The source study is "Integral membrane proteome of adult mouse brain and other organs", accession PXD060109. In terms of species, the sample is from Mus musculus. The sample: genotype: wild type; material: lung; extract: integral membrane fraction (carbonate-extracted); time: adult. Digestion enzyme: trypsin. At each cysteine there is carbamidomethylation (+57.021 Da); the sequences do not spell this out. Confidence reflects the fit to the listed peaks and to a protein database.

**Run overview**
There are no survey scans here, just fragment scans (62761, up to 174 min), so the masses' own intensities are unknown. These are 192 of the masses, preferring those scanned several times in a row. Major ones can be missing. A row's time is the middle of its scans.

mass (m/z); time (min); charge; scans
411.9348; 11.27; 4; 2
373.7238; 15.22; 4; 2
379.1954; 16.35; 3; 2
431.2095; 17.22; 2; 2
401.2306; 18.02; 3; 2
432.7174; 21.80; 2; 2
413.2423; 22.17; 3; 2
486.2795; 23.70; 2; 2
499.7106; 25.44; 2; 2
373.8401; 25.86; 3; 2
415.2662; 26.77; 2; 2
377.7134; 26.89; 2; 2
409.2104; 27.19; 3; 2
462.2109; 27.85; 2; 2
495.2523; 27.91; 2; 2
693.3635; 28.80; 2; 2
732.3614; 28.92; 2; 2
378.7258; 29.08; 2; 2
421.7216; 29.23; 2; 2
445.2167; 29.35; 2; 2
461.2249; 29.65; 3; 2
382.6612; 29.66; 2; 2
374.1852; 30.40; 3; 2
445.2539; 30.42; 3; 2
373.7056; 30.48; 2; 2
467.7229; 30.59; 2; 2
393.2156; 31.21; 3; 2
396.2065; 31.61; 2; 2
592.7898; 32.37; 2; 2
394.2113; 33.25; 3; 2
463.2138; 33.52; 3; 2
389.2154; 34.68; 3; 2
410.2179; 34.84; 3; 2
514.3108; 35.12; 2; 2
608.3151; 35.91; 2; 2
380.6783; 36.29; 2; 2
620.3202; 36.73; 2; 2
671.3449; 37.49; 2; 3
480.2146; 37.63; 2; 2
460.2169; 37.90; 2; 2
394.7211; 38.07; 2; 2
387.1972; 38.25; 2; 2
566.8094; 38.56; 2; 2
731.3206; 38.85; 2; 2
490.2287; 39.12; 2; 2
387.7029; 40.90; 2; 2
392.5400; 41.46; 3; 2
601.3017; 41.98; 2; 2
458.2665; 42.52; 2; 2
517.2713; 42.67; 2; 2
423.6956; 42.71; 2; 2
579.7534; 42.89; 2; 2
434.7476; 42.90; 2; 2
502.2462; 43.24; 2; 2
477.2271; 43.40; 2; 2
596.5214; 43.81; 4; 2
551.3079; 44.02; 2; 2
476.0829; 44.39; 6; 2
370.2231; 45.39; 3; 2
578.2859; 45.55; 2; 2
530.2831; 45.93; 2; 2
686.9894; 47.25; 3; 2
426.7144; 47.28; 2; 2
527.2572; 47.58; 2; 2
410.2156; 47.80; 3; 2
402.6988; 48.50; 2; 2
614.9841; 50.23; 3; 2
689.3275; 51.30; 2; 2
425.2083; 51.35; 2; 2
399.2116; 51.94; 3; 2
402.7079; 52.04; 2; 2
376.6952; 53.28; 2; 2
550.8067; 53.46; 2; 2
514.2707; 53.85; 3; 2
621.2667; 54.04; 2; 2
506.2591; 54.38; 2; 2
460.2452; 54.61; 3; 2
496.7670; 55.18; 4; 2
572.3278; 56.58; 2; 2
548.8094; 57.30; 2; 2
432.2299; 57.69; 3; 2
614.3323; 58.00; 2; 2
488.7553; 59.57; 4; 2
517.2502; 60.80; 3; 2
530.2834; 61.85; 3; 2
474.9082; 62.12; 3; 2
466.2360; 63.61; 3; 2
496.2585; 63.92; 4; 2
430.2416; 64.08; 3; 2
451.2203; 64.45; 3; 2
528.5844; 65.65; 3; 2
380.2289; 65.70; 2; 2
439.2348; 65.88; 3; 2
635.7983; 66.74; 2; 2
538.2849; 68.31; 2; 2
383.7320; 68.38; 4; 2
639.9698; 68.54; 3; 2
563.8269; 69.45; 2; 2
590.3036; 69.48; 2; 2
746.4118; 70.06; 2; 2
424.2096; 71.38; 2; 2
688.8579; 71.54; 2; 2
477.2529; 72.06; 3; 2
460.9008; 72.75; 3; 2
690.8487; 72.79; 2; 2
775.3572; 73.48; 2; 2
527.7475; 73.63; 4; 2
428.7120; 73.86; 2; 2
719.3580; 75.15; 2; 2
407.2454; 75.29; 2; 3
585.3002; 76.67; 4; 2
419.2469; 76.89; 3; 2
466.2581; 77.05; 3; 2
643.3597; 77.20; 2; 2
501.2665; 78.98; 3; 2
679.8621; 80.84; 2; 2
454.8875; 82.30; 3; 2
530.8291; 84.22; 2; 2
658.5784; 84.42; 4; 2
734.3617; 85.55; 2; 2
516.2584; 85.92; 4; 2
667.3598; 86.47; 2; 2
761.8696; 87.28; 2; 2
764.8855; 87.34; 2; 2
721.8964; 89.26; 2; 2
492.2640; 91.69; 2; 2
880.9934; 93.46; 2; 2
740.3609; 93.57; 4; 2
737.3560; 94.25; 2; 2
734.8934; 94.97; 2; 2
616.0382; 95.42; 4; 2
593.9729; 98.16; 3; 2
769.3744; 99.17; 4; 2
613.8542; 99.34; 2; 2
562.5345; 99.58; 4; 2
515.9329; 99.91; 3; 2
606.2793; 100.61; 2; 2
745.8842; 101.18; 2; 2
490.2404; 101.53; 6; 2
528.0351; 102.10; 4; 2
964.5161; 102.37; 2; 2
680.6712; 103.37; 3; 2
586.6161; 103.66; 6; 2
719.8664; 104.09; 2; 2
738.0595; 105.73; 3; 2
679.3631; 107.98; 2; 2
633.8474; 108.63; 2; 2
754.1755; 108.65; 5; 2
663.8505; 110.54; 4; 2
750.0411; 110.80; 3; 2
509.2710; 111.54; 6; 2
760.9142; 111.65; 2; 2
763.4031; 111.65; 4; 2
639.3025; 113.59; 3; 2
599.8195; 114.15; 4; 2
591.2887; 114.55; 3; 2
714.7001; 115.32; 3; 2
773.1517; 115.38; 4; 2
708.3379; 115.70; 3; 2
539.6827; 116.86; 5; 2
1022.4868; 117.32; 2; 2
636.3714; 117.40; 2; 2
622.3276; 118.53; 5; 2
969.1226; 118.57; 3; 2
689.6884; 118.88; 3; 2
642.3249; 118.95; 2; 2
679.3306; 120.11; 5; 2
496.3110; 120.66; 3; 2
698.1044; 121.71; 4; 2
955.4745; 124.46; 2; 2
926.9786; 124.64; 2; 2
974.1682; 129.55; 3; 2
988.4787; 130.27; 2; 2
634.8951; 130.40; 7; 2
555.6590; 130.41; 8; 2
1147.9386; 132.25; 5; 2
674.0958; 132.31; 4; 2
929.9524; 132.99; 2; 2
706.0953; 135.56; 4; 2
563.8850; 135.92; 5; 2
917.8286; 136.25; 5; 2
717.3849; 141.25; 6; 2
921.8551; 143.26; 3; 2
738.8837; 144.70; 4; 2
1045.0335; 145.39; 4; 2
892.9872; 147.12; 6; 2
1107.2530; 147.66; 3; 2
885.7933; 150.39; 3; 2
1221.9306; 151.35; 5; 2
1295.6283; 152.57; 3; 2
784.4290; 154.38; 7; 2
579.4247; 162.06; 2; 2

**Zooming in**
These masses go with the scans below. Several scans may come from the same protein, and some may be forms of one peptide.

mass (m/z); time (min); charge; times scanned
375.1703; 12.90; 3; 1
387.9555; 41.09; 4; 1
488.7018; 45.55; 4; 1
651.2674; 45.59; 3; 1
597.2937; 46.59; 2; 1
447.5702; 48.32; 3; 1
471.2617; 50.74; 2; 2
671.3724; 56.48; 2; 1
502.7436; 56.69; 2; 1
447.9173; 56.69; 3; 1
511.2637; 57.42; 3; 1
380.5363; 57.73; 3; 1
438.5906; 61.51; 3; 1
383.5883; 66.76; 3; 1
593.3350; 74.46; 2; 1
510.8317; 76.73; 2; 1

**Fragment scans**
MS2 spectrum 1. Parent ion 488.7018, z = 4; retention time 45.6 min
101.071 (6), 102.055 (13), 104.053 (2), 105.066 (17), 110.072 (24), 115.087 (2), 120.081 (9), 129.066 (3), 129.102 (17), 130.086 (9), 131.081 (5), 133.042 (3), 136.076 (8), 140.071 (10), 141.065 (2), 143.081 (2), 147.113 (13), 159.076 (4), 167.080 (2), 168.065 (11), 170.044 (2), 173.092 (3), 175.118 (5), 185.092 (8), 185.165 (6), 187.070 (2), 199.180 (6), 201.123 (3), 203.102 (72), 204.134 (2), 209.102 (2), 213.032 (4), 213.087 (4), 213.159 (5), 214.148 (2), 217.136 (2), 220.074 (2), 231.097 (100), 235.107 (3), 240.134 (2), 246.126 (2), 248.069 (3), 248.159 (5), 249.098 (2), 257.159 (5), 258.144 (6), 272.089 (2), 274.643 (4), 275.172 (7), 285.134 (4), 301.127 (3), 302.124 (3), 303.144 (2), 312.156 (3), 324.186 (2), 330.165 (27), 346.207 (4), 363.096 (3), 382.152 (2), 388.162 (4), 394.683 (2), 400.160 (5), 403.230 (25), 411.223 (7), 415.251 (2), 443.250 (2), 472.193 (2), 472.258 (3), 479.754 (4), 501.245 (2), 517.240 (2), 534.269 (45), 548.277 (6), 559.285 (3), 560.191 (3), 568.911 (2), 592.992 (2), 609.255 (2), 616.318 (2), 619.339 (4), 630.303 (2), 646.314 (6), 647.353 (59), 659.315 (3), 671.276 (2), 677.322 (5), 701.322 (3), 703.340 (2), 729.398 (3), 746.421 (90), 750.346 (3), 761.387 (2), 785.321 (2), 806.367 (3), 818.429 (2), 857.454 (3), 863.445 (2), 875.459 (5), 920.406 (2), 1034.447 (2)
Proposed sequence: SCDFHAAENNEEHYTK (prob. 99%)
From: Protein 4.2 (Epb42, P49222)
Assignments: 102.055 = immonium E, 110.072 = immonium H, 120.081 = immonium F, 129.102 = y1-H2O, 130.086 = y1-NH3, 133.042 = immonium C(cam), 136.076 = immonium Y, 147.113 = y1, 220.074 = a2, 248.069 = b2, 248.159 = y2, 274.643 = y4 2+, 363.096 = b3, 394.683 = y6-H2O 2+, 411.223 = y3, 548.277 = y4, 568.911 = y14 3+, 609.255 = y10-NH3 2+, 659.315 = y5-H2O, 677.322 = y5, 806.367 = y6, 920.406 = y7, 1034.447 = y8

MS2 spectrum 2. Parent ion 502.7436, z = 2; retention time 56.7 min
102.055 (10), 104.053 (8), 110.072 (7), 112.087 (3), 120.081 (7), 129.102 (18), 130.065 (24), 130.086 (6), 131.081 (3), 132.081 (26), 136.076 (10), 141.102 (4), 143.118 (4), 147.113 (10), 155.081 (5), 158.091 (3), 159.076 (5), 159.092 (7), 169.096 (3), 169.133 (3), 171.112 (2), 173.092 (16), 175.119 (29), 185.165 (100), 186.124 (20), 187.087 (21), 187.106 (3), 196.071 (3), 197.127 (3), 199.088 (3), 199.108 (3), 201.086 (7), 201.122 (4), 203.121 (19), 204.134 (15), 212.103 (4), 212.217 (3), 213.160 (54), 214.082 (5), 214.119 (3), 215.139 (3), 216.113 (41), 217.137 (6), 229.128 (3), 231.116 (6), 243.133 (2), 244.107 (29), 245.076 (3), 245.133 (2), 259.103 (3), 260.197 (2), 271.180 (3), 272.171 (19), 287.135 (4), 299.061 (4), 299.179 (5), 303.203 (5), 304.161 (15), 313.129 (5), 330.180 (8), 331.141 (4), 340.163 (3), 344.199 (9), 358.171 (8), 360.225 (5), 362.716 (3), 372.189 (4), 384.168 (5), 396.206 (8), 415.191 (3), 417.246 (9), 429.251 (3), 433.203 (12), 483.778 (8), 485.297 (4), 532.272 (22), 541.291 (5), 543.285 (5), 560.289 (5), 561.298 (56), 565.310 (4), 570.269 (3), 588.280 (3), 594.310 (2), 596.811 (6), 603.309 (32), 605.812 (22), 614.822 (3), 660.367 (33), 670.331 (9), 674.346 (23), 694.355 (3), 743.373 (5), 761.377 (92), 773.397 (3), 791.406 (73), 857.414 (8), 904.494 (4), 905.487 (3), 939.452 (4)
Proposed sequence: GWSAAVEER (prob. 99%)
From: Protein 4.2 (Epb42, P49222)
Assignments: 102.055 = immonium E, 112.087 = immonium R-NH3, 158.091 = y1-NH3, 159.092 = immonium W, 175.119 = y1, 216.113 = a2, 244.107 = b2, 287.135 = y2-NH3, 304.161 = y2, 313.129 = b3-H2O, 331.141 = b3, 372.189 = y7-H2O 2+, 384.168 = b4-H2O, 415.191 = y3-H2O, 433.203 = y3, 532.272 = y4, 603.309 = y5, 674.346 = y6, 743.373 = y7-H2O, 761.377 = y7
Likely also present: VIMVGSGGVGK, 2+, precursor 502.28. Ions: 147.113 = y1, 204.134 = y2, 213.160 = b2, 303.203 = y3, 344.199 = b3, 360.225 = y4, 417.246 = y5, 561.298 = y7, 660.367 = y8, 791.406 = y9, 904.494 = y10

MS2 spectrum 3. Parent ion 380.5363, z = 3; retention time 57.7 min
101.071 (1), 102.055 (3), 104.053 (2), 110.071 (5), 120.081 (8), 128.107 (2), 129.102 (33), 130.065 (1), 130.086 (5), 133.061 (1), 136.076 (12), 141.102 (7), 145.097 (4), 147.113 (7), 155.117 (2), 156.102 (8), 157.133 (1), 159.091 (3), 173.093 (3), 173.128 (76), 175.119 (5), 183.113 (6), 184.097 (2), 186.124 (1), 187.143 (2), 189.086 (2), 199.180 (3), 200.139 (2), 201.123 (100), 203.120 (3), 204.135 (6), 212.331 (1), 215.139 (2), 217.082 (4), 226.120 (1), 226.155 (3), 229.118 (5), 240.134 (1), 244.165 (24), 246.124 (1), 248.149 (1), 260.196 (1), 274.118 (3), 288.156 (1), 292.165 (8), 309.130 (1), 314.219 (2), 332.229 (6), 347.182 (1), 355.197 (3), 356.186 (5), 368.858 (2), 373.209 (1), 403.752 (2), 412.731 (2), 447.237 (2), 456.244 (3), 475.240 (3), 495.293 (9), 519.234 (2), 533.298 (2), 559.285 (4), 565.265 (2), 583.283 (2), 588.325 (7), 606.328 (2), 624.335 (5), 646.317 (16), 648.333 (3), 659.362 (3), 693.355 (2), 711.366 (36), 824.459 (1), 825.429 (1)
Proposed sequence: DISLSEYKGK (prob. 99%)
From: Peroxiredoxin-1 (Prdx1, P35700)
Assignments: 102.055 = immonium E, 129.102 = y1-H2O, 130.086 = y1-NH3, 136.076 = immonium Y, 147.113 = y1, 186.124 = y2-H2O, 189.086 = int. SE-CO, 201.123 = a2, 204.135 = y2, 217.082 = int. SE, 229.118 = b2, 248.149 = y4 2+, 288.156 = a3, 292.165 = int. YK, 314.219 = y3-H2O, 332.229 = y3, 347.182 = y6-H2O 2+, 356.186 = y6 2+, 412.731 = y7 2+, 447.237 = y8-H2O 2+, 456.244 = y8 2+, 495.293 = y4, 606.328 = y5-H2O, 624.335 = y5, 693.355 = y6-H2O, 711.366 = y6

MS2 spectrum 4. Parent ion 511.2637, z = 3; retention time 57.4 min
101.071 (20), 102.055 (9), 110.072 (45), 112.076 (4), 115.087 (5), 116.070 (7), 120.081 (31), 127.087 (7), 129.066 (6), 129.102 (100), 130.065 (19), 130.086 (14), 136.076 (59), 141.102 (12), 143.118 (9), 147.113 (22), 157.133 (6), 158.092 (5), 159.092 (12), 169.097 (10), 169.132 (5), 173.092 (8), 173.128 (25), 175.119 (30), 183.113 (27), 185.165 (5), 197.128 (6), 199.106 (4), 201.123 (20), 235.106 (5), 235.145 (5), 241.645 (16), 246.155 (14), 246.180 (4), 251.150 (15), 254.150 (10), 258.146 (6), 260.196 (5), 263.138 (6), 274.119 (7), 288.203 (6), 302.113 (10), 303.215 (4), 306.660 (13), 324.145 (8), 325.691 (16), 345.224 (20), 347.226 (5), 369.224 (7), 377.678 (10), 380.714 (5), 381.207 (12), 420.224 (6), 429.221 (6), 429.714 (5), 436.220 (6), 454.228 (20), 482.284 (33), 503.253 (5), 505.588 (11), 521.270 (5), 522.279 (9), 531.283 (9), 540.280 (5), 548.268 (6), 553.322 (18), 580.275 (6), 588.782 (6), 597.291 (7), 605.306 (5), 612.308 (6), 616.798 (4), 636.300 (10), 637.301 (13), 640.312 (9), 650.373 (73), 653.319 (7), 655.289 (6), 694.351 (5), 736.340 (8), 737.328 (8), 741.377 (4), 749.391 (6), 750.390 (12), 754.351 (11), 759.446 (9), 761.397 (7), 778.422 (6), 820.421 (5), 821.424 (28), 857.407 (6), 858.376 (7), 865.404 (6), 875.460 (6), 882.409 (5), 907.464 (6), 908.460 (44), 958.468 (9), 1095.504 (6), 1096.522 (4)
Proposed sequence: [-17.0265]-QVKDWNQPAHVAR (prob. 99%)
From: Protein 4.2 (Epb42, P49222)
Assignments: 101.071 = immonium Q, 110.072 = immonium H, 158.092 = y1-NH3, 159.092 = immonium W, 175.119 = y1, 183.113 = a2, 241.645 = y4 2+, 246.155 = y2, 325.691 = y6 2+, 345.224 = y3, 377.678 = b6 2+, 381.207 = y7-NH3 2+, 436.220 = b4-H2O, 454.228 = b4, 482.284 = y4, 505.588 = p-NH3 3+, 553.322 = y5, 588.782 = y10-NH3 2+, 597.291 = y10 2+, 640.312 = b5, 650.373 = y6, 736.340 = b6-H2O, 737.328 = b6-NH3, 754.351 = b6, 761.397 = y7-NH3, 778.422 = y7, 882.409 = b7

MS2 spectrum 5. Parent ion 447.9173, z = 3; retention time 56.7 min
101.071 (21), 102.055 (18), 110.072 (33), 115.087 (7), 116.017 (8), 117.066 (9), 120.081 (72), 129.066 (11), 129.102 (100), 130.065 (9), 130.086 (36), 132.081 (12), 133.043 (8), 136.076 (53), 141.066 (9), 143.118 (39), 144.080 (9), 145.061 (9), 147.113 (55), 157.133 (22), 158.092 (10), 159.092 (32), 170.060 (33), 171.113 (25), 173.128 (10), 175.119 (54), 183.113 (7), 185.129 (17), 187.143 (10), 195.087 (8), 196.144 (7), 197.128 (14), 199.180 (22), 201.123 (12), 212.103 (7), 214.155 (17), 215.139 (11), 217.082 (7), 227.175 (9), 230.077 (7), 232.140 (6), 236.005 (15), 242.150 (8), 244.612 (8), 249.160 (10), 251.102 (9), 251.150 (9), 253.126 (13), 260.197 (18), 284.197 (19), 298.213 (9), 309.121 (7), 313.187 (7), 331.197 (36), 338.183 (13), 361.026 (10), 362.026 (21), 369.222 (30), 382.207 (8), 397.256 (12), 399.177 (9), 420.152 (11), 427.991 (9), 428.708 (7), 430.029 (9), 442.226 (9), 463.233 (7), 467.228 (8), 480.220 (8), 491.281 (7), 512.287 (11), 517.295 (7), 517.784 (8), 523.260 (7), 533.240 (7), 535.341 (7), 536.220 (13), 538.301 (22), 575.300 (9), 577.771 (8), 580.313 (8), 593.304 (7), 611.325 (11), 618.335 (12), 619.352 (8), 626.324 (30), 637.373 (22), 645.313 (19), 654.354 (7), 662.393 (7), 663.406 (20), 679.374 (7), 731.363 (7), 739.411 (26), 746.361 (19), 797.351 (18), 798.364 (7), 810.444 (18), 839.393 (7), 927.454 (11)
Proposed sequence: VALIAQTGEQPSK (prob. 99%)
From: Protein 4.2 (Epb42, P49222)
Assignments: 101.071 = immonium Q, 102.055 = immonium E, 129.102 = y1-H2O, 130.086 = y1-NH3, 143.118 = a2, 147.113 = y1, 171.113 = b2, 284.197 = b3, 313.187 = y3-H2O, 331.197 = y3, 428.708 = y8-H2O 2+, 442.226 = y4-NH3, 746.361 = y7, 927.454 = y9-H2O

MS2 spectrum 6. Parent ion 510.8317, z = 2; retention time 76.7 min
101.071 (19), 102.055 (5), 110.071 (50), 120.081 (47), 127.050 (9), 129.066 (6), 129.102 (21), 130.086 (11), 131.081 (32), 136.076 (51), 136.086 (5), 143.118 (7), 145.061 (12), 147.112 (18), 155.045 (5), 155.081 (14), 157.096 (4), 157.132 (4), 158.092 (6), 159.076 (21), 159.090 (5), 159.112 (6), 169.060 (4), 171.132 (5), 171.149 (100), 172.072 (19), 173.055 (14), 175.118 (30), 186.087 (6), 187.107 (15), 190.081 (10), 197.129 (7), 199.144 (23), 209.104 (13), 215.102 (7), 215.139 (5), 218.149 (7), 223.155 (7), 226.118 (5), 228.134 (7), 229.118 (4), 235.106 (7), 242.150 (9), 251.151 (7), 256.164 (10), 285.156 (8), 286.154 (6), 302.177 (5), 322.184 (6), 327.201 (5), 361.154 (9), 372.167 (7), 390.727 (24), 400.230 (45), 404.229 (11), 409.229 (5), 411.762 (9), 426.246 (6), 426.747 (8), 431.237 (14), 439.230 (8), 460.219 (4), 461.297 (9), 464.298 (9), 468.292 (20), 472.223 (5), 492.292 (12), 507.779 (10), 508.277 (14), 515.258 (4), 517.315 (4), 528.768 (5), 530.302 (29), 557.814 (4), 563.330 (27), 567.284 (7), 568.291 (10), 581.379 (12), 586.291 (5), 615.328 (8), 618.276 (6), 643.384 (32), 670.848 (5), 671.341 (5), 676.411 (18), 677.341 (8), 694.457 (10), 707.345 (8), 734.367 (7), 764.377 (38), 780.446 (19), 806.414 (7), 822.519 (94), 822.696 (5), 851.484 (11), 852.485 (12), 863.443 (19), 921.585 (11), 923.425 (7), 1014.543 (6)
Proposed sequence: VVGALLHALK (prob. 99%)
From: Protein 4.2 (Epb42, P49222)
Assignments: 110.071 = immonium H, 129.102 = y1-H2O, 130.086 = y1-NH3, 147.112 = y1, 171.149 = a2, 199.144 = b2, 228.134 = int. VGA, 242.150 = int. GAL, 256.164 = b3, 322.184 = int. LHA, 327.201 = b4, 411.762 = y8 2+, 461.297 = y9 2+, 468.292 = y4, 581.379 = y5, 694.457 = y6, 822.519 = y8, 921.585 = y9
Likely also present: SAVSCLWAK, 2+, precursor 511.26. Ions: 159.076 = b2, 218.149 = y2, 404.229 = y3, 517.315 = y4, 677.341 = y5, 764.377 = y6, 863.443 = y7

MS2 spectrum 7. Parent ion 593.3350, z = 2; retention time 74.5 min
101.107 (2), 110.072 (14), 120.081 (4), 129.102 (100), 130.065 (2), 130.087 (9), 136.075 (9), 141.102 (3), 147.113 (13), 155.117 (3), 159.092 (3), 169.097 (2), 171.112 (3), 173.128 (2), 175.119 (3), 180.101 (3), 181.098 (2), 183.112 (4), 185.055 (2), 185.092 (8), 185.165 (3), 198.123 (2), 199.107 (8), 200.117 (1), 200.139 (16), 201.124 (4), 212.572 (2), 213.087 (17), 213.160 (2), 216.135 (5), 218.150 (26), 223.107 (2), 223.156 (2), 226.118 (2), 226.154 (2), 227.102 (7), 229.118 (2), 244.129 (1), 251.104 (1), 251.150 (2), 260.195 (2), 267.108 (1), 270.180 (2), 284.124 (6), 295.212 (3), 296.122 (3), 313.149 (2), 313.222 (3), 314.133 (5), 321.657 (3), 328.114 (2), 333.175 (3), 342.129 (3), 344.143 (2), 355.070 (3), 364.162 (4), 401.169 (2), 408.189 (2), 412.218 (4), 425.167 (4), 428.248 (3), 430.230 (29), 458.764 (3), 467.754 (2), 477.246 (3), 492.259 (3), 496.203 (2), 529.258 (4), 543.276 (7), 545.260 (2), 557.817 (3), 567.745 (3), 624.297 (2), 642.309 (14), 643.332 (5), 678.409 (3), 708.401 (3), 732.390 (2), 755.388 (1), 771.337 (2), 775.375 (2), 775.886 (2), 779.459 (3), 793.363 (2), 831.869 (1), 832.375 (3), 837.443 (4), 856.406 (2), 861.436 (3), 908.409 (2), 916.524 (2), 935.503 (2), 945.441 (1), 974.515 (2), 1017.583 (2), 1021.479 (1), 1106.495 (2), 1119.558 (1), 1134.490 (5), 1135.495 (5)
Proposed sequence: APTHTFLSALK (prob. 90%)
From: Protein 4.2 (Epb42, P49222)
Assignments: 101.107 = immonium K, 110.072 = immonium H, 120.081 = immonium F, 129.102 = y1-H2O, 130.087 = y1-NH3, 141.102 = a2, 147.113 = y1, 169.097 = b2, 260.195 = y2, 313.222 = y3-H2O, 458.764 = y8 2+, 557.817 = y10 2+, 678.409 = y6, 779.459 = y7, 916.524 = y8, 1017.583 = y9

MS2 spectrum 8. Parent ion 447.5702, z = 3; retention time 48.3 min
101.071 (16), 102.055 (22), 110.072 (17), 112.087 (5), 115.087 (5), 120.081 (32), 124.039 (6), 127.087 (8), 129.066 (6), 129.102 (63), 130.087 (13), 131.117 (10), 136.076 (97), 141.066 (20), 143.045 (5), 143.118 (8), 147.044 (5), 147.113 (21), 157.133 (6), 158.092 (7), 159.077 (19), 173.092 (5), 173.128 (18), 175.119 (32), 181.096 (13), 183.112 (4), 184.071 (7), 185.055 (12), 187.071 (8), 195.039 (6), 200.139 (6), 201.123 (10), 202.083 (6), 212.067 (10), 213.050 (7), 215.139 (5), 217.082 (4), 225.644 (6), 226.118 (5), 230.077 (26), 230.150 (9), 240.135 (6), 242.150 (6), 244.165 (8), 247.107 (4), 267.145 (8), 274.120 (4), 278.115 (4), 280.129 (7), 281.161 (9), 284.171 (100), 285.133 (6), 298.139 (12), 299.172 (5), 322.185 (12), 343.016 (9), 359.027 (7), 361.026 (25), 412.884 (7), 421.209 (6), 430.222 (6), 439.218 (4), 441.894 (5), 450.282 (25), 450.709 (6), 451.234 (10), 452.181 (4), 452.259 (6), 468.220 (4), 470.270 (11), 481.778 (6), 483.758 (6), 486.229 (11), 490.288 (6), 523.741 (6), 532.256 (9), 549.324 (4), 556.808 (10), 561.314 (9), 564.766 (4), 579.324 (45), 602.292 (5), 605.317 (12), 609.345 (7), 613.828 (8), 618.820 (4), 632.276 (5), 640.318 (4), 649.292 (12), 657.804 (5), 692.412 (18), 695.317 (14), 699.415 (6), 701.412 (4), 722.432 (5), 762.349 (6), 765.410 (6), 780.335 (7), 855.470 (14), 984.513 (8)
Proposed sequence: NNKEYLEFRK (prob. 99%)
From: Protein NipSnap homolog 1 (Nipsnap1, O55125)
Assignments: 102.055 = immonium E, 112.087 = immonium R-NH3, 120.081 = immonium F, 129.102 = y1-H2O, 130.087 = y1-NH3, 136.076 = immonium Y, 147.113 = y1, 212.067 = b2-NH3, 225.644 = y3 2+, 281.161 = y4-H2O 2+, 421.209 = int. KEY, 441.894 = p-NH3 3+, 450.282 = y3, 468.220 = b4-H2O, 483.758 = y7-H2O 2+, 486.229 = b4, 556.808 = y8 2+, 561.314 = y4-H2O, 579.324 = y4, 605.317 = y9-NH3 2+, 613.828 = y9 2+, 649.292 = b5, 692.412 = y5, 855.470 = y6, 984.513 = y7

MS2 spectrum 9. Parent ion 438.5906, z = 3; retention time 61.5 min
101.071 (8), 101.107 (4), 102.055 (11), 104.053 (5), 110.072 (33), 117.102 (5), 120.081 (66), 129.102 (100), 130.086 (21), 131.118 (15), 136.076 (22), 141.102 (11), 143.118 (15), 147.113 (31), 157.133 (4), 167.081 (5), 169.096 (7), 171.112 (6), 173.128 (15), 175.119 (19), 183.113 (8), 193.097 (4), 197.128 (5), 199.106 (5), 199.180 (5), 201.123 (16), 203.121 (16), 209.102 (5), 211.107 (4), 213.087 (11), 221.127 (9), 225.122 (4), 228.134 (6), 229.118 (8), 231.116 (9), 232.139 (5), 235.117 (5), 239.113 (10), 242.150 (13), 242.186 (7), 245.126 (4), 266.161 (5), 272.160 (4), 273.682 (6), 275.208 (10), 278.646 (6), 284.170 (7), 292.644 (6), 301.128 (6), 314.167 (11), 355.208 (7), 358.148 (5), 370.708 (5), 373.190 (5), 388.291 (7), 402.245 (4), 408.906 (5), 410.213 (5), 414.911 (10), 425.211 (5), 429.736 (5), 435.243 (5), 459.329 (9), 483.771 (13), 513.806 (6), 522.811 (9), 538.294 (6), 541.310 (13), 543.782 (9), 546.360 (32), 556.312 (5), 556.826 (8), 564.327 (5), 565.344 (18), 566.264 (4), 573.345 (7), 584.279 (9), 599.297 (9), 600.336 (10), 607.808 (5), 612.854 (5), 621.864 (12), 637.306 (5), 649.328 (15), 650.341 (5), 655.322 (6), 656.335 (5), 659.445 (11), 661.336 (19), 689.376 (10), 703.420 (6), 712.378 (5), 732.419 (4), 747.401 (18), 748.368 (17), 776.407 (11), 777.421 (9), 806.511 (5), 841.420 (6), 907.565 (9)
Against scan 7, this peptide measures about 128.09 Da heavier. Shared peaks include scan 7's b2 and y1. Moved by the same mass, divided by the ion's charge: scan 7's y2 to 388.291 (y3 here), y6 to 806.511 (y7 here), y7 to 907.565 (y8 here), y8 2+ to 522.811 (y9 2+ here), y10 2+ to 621.864 (y11 2+ here).
Proposed sequence: APTHTFLSALKK (prob. 99%)
From: Protein 4.2 (Epb42, P49222)
Assignments: 101.107 = immonium K, 110.072 = immonium H, 120.081 = immonium F, 129.102 = y1-H2O, 130.086 = y1-NH3, 141.102 = a2, 147.113 = y1, 169.096 = b2, 242.150 = a3, 272.160 = int. LSA, 273.682 = y5 2+, 275.208 = y2, 388.291 = y3, 414.911 = y11 3+, 459.329 = y4, 513.806 = y9-H2O 2+, 522.811 = y9 2+, 546.360 = y5, 564.327 = y10-H2O 2+, 573.345 = y10 2+, 584.279 = int. PTHTF, 612.854 = y11-H2O 2+, 621.864 = y11 2+, 637.306 = b6-H2O, 655.322 = b6, 659.445 = y6, 806.511 = y7, 907.565 = y8

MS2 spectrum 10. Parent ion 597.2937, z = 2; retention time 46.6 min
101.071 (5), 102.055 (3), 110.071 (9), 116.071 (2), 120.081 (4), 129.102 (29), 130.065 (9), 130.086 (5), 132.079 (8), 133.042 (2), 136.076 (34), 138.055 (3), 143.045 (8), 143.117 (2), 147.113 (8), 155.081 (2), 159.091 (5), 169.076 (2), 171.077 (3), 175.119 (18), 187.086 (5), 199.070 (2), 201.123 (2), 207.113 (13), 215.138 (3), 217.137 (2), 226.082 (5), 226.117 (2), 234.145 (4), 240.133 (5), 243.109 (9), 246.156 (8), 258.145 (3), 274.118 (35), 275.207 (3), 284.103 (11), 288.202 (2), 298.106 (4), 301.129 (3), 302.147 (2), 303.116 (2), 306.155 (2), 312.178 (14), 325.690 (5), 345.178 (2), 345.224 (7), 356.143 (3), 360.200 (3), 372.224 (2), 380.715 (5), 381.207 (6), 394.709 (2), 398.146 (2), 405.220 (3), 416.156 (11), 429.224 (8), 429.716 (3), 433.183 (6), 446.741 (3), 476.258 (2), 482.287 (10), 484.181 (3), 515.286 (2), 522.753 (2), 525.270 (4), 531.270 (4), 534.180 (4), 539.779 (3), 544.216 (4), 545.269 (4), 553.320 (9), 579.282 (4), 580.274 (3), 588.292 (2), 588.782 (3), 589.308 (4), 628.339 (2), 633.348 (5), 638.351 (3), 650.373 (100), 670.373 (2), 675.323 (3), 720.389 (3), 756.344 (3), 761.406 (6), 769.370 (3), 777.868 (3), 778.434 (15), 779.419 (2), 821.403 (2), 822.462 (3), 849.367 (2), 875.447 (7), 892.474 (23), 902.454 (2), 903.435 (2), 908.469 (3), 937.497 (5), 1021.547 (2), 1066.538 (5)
Compared with scan 4, the neutral mass is about 338.20 Da lighter. Recurring here: scan 4's y1, y2, y3, y4, y5, y6, y6 2+ and y7. Shifted by that mass: that scan's b6 to 416.156 (b3 here), b7 to 544.216 (b4 here).
Proposed sequence: DWNQPAHVAR (prob. 99%)
From: Protein 4.2 (Epb42, P49222)
Assignments: 101.071 = immonium Q, 110.071 = immonium H, 159.091 = immonium W, 175.119 = y1, 226.117 = int. QP, 243.109 = int. NQ, 246.156 = y2, 274.118 = a2, 284.103 = b2-H2O, 301.129 = int. WN, 306.155 = int. PAH, 325.690 = y6 2+, 345.224 = y3, 381.207 = y7-NH3 2+, 398.146 = b3-H2O, 416.156 = b3, 446.741 = y8 2+, 476.258 = int. PAHVA, 482.287 = y4, 531.270 = y9-NH3 2+, 539.779 = y9 2+, 544.216 = b4, 553.320 = y5, 588.292 = p-H2O 2+, 588.782 = p-NH3 2+, 633.348 = y6-NH3, 650.373 = y6, 761.406 = y7-NH3, 778.434 = y7, 849.367 = b7, 875.447 = y8-NH3, 892.474 = y8
Likely also present: KEDALLYQSK, 2+, precursor 597.82. Ions: 147.113 = y1, 234.145 = y2, 258.145 = b2, 525.270 = y4, 638.351 = y5, 670.373 = b6, 937.497 = y8, 1066.538 = y9

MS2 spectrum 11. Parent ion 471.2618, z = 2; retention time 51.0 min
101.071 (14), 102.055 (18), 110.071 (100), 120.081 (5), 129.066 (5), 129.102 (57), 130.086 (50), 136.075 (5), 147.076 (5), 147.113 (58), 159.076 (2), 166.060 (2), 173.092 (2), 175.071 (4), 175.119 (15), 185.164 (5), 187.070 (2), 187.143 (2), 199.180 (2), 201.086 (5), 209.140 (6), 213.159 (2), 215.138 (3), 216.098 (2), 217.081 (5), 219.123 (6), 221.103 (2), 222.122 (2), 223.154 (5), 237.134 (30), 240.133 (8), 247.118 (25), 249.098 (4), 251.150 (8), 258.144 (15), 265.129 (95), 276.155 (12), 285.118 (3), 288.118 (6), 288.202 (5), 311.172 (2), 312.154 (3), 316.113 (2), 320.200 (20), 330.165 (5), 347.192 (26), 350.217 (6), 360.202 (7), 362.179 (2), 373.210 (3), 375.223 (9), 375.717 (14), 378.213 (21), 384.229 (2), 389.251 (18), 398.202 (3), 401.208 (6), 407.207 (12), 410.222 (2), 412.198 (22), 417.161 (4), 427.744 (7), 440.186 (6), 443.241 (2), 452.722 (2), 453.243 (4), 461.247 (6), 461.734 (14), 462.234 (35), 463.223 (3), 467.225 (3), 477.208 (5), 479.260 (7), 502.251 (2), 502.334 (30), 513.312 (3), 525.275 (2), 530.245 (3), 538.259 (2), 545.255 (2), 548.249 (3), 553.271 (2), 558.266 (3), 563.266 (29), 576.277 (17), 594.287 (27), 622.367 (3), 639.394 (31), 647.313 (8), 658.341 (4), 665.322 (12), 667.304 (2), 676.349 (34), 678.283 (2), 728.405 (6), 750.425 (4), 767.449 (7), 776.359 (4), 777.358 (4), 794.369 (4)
Proposed sequence: SSQHLTLR (prob. 99%)
From: Protein 4.2 (Epb42, P49222)
Assignments: 101.071 = immonium Q, 110.071 = immonium H, 147.076 = a2, 175.071 = b2, 175.119 = y1, 285.118 = b3-H2O, 288.202 = y2, 320.200 = y5 2+, 375.223 = y6-H2O 2+, 375.717 = y6-NH3 2+, 384.229 = y6 2+, 389.251 = y3, 427.744 = y7 2+, 440.186 = b4, 502.334 = y4, 525.275 = a5, 553.271 = b5, 622.367 = y5-NH3, 639.394 = y5, 750.425 = y6-NH3, 767.449 = y6

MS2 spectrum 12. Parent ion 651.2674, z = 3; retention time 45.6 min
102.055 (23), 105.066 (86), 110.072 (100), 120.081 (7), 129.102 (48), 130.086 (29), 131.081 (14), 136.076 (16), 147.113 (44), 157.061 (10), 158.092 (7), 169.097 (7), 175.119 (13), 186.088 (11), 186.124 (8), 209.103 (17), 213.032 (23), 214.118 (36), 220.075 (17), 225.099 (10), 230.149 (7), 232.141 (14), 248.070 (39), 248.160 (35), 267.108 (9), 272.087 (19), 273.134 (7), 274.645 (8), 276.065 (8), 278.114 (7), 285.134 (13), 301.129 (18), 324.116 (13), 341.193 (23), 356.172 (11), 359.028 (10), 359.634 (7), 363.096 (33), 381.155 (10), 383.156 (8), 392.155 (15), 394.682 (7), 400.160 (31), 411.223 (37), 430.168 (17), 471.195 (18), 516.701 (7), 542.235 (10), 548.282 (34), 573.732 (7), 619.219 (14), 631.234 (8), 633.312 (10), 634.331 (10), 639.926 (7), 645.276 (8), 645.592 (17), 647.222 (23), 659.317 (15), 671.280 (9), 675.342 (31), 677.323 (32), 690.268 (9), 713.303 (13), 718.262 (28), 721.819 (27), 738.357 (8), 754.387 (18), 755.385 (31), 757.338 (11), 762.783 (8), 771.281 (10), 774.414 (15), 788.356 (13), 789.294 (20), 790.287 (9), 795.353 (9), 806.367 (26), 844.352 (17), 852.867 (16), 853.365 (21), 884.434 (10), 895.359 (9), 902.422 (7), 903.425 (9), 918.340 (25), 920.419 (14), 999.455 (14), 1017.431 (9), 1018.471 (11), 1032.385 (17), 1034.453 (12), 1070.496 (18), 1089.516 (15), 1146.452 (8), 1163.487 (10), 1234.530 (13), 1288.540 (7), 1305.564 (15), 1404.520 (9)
Same neutral mass as scan 1, at another charge and at about the same time. Recurring here: scan 1's y2, y3, y4, y4 2+, y5, y6, y7 and y8.
Proposed sequence: SCDFHAAENNEEHYTK (prob. 99%)
From: Protein 4.2 (Epb42, P49222)
Assignments: 102.055 = immonium E, 110.072 = immonium H, 120.081 = immonium F, 129.102 = y1-H2O, 130.086 = y1-NH3, 136.076 = immonium Y, 147.113 = y1, 209.103 = int. HA, 220.075 = a2, 230.149 = y2-H2O, 248.070 = b2, 248.160 = y2, 267.108 = int. EH, 273.134 = int. HY-CO, 274.645 = y4 2+, 276.065 = int. CD, 285.134 = int. FH, 301.129 = int. HY, 324.116 = b5 2+, 356.172 = int. FHA, 359.634 = b6 2+, 363.096 = b3, 394.682 = y6-H2O 2+, 400.160 = int. DFH, 411.223 = y3, 471.195 = int. DFHA, 516.701 = b9 2+, 548.282 = y4, 573.732 = y9-NH3 2+, 645.592 = p-NH3 3+, 647.222 = b5, 659.317 = y5-H2O, 677.323 = y5, 690.268 = a6, 713.303 = y12-NH3 2+, 718.262 = b6, 721.819 = y12 2+, 762.783 = b13-NH3 2+, 771.281 = b13 2+, 788.356 = y6-H2O, 789.294 = b7, 795.353 = y13 2+, 806.367 = y6, 844.352 = y14-NH3 2+, 852.867 = y14 2+, 853.365 = y14 2+ 13C, 918.340 = b8, 920.419 = y7, 1017.431 = y8-NH3, 1032.385 = b9, 1034.453 = y8, 1163.487 = y9, 1234.530 = y10, 1288.540 = y11-NH3, 1305.564 = y11, 1404.520 = b12

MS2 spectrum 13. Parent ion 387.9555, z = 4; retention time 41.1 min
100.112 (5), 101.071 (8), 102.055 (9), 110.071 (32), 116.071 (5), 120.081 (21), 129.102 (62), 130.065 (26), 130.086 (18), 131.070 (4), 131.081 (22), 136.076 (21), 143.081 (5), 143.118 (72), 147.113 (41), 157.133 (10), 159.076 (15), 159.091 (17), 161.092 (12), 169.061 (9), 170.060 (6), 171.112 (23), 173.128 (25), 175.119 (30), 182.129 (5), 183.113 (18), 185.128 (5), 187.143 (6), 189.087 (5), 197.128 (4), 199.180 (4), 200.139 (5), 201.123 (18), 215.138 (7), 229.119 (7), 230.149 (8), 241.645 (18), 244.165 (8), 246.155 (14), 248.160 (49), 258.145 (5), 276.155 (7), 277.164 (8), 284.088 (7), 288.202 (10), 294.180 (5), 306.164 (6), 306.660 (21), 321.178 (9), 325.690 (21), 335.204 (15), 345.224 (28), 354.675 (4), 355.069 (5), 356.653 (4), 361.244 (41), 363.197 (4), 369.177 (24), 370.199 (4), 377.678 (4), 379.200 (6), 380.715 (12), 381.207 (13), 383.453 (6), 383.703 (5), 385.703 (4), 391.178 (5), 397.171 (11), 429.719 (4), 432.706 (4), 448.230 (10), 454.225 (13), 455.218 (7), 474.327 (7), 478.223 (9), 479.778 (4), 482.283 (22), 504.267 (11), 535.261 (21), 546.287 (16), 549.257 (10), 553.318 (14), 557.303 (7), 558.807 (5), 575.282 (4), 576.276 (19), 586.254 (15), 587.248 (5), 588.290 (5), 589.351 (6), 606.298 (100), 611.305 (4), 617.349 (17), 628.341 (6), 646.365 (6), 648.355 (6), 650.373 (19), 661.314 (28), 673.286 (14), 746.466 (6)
Against scan 4, this peptide measures about 17.02 Da heavier. The peaks in common include that scan's y1, y2, y3, y4, y4 2+, y5, y6 and y6 2+.
Proposed sequence: QVKDWNQPAHVAR (prob. 99%)
From: Protein 4.2 (Epb42, P49222)
Assignments: 101.071 = a1, 110.071 = immonium H, 159.091 = immonium W, 175.119 = y1, 200.139 = a2, 241.645 = y4 2+, 246.155 = y2, 277.164 = y5 2+, 325.690 = y6 2+, 345.224 = y3, 377.678 = b6-NH3 2+, 381.207 = y7-NH3 2+, 383.453 = p-H2O 4+, 383.703 = p-NH3 4+, 454.225 = b4-NH3, 482.283 = y4, 553.318 = y5, 588.290 = y10-H2O 2+, 650.373 = y6

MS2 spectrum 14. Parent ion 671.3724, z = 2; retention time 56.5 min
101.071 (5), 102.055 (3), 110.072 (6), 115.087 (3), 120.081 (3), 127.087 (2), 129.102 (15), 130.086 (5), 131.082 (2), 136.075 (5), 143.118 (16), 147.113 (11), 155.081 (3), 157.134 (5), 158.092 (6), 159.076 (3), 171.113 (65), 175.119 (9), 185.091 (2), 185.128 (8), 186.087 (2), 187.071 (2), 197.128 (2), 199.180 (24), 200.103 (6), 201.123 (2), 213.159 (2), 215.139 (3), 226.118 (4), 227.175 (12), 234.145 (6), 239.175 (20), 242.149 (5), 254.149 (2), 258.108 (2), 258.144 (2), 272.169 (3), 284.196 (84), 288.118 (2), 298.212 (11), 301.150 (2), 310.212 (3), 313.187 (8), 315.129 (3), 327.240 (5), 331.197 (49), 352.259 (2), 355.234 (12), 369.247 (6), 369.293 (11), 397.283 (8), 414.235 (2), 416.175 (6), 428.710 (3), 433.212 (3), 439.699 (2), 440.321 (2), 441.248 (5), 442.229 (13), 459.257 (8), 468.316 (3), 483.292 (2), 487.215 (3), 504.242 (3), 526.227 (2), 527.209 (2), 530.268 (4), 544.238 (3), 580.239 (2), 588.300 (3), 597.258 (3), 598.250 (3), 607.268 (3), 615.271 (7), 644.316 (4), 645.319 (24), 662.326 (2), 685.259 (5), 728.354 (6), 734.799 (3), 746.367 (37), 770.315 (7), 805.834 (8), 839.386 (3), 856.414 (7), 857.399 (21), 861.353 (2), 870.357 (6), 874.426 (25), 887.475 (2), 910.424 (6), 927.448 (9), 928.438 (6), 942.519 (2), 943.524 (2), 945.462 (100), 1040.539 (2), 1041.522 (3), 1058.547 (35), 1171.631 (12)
The same neutral mass as scan 5, in a different charge state and at about the same time. Recurring here: that scan's b2, b3, y1, y3 and y7.
Proposed sequence: VALIAQTGEQPSK (prob. 99%)
From: Protein 4.2 (Epb42, P49222)
Assignments: 101.071 = immonium Q, 102.055 = immonium E, 129.102 = y1-H2O, 130.086 = y1-NH3, 131.082 = int. TG-CO, 143.118 = a2, 147.113 = y1, 157.134 = int. AL-CO, 159.076 = int. TG, 171.113 = b2, 185.091 = int. PS, 185.128 = int. AL, 187.071 = int. GE, 199.180 = int. LI-CO, 200.103 = int. AQ, 226.118 = int. QP, 227.175 = int. LI, 234.145 = y2, 258.108 = int. EQ, 284.196 = b3, 288.118 = int. TGE, 298.212 = int. ALI, 301.150 = int. AQT, 313.187 = y3-H2O, 315.129 = int. GEQ, 331.197 = y3, 369.247 = int. ALIA, 397.283 = b4, 414.235 = int. IAQT, 416.175 = int. QTGE, 428.710 = y8-H2O 2+, 440.321 = a5, 441.248 = y4-H2O, 442.229 = y4-NH3, 459.257 = y4, 468.316 = b5, 588.300 = y5, 645.319 = y6, 728.354 = y7-H2O, 746.367 = y7, 856.414 = y8-H2O, 857.399 = y8-NH3, 874.426 = y8, 927.448 = y9-H2O, 928.438 = y9-NH3, 945.462 = y9, 1040.539 = y10-H2O, 1041.522 = y10-NH3, 1058.547 = y10, 1171.631 = y11

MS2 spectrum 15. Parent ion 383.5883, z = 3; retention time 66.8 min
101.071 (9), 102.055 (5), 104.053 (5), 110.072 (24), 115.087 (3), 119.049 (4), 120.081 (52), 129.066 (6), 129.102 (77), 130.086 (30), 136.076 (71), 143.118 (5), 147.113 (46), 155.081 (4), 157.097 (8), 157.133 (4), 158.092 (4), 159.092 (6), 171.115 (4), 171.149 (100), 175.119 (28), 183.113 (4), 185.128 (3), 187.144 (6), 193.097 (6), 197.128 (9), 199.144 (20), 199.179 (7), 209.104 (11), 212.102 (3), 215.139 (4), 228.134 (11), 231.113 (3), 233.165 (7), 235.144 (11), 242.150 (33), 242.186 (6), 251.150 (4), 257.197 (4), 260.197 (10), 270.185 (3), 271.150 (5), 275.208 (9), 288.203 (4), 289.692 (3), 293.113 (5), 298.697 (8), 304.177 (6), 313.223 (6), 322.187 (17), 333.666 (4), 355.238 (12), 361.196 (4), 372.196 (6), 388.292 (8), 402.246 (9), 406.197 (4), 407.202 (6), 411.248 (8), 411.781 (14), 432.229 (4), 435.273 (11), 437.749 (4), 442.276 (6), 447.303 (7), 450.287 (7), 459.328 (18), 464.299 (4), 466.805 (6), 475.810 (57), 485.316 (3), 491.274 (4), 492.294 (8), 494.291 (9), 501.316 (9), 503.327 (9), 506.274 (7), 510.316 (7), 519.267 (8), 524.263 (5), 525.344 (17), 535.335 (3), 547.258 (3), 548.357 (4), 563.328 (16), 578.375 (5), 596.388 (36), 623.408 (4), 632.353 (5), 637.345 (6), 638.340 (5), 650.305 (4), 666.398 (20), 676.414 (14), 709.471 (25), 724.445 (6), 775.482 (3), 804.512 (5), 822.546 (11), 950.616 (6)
Relative to scan 6, this peptide measures about 128.09 Da heavier. The peaks in common include that scan's b2 and y1. Moved by the same mass, divided by the ion's charge: that scan's y4 to 596.388 (y5 here), y5 to 709.471 (y6 here), y8 to 950.616 (y9 here), y8 2+ to 475.810 (y9 2+ here), y9 2+ to 525.344 (y10 2+ here).
Proposed sequence: VVGALLHALKK (prob. 99%)
From: Protein 4.2 (Epb42, P49222)
Assignments: 110.072 = immonium H, 129.102 = y1-H2O, 130.086 = y1-NH3, 147.113 = y1, 171.149 = a2, 199.144 = b2, 228.134 = int. VGA, 242.150 = int. GAL, 257.197 = y2-H2O, 275.208 = y2, 298.697 = y5 2+, 313.223 = int. ALK, 322.187 = int. LHA, 355.238 = y6 2+, 388.292 = y3, 411.781 = y7 2+, 435.273 = int. ALLH, 447.303 = y8 2+, 459.328 = y4, 475.810 = y9 2+, 525.344 = y10 2+, 596.388 = y5, 709.471 = y6, 950.616 = y9

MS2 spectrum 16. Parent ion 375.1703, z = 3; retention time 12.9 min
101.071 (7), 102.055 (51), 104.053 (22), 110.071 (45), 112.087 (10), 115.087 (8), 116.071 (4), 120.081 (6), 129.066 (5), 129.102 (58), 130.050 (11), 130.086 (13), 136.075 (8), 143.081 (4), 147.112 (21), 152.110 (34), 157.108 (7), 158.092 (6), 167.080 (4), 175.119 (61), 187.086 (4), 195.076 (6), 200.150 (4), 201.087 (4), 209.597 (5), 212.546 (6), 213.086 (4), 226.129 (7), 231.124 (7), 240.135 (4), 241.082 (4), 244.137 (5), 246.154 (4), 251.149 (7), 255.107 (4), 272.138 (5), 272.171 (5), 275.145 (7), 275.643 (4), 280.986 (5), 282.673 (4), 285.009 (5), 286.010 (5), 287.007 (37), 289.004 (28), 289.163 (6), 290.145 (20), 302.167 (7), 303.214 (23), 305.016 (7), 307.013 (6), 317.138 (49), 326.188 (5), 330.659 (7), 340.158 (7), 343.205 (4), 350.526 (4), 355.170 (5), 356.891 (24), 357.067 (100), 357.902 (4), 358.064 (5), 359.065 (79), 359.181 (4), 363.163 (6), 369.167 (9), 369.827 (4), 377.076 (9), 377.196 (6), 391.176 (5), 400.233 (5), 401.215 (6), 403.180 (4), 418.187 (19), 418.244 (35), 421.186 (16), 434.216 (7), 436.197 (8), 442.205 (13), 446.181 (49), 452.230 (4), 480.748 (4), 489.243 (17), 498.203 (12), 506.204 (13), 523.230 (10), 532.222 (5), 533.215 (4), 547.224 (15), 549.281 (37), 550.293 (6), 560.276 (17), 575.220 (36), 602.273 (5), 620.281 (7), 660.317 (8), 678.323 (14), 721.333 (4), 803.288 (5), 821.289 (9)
Proposed sequence: RCEEMDRK (prob. 99%)
From: V-type proton ATPase 116 kDa subunit a 1 (Atp6v0a1, Q9Z1G4)
Assignments: 102.055 = immonium E, 104.053 = immonium M, 112.087 = immonium R-NH3, 129.102 = y1-H2O, 130.086 = y1-NH3, 147.112 = y1, 152.110 = y2 2+, 275.145 = y4 2+, 303.214 = y2, 317.138 = b2, 330.659 = y5-H2O 2+, 369.167 = p-H2O 3+, 400.233 = y3-H2O, 401.215 = y3-NH3, 418.187 = a3, 418.244 = y3, 446.181 = b3, 549.281 = y4, 575.220 = b4, 660.317 = y5-H2O, 678.323 = y5, 803.288 = b6-H2O, 821.289 = b6
Likely also present: RSM[+15.9949]DPSCTR, 3+, precursor 375.83. Ions: 175.119 = y1, 391.176 = b3, 436.197 = y3, 506.204 = b4, 523.230 = y4, 620.281 = y5

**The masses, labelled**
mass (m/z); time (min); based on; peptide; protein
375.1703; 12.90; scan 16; RCEEMDRK; Atp6v0a1
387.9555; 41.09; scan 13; QVKDWNQPAHVAR; Epb42
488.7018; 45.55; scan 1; SCDFHAAENNEEHYTK; Epb42
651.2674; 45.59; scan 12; SCDFHAAENNEEHYTK; Epb42
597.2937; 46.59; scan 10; DWNQPAHVAR; Epb42
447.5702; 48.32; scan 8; NNKEYLEFRK; Nipsnap1
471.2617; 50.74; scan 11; SSQHLTLR; Epb42
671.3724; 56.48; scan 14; VALIAQTGEQPSK; Epb42
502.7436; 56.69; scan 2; GWSAAVEER; Epb42
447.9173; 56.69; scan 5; VALIAQTGEQPSK; Epb42
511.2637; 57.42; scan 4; [-17.0265]-QVKDWNQPAHVAR; Epb42
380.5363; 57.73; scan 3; DISLSEYKGK; Prdx1
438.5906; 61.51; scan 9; APTHTFLSALKK; Epb42
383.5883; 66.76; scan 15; VVGALLHALKK; Epb42
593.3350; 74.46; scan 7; APTHTFLSALK; Epb42
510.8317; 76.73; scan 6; VVGALLHALK; Epb42

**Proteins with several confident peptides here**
- Scans 1, 2, 4, 5, 6, 7, 9, 10, 11, 12, 13, 14 and 15: 10 peptides of Protein 4.2 (Epb42, P49222). These scans cover residues 9-24, 27-34, 47-71, 89-97 and 201-224 of its 691 residues.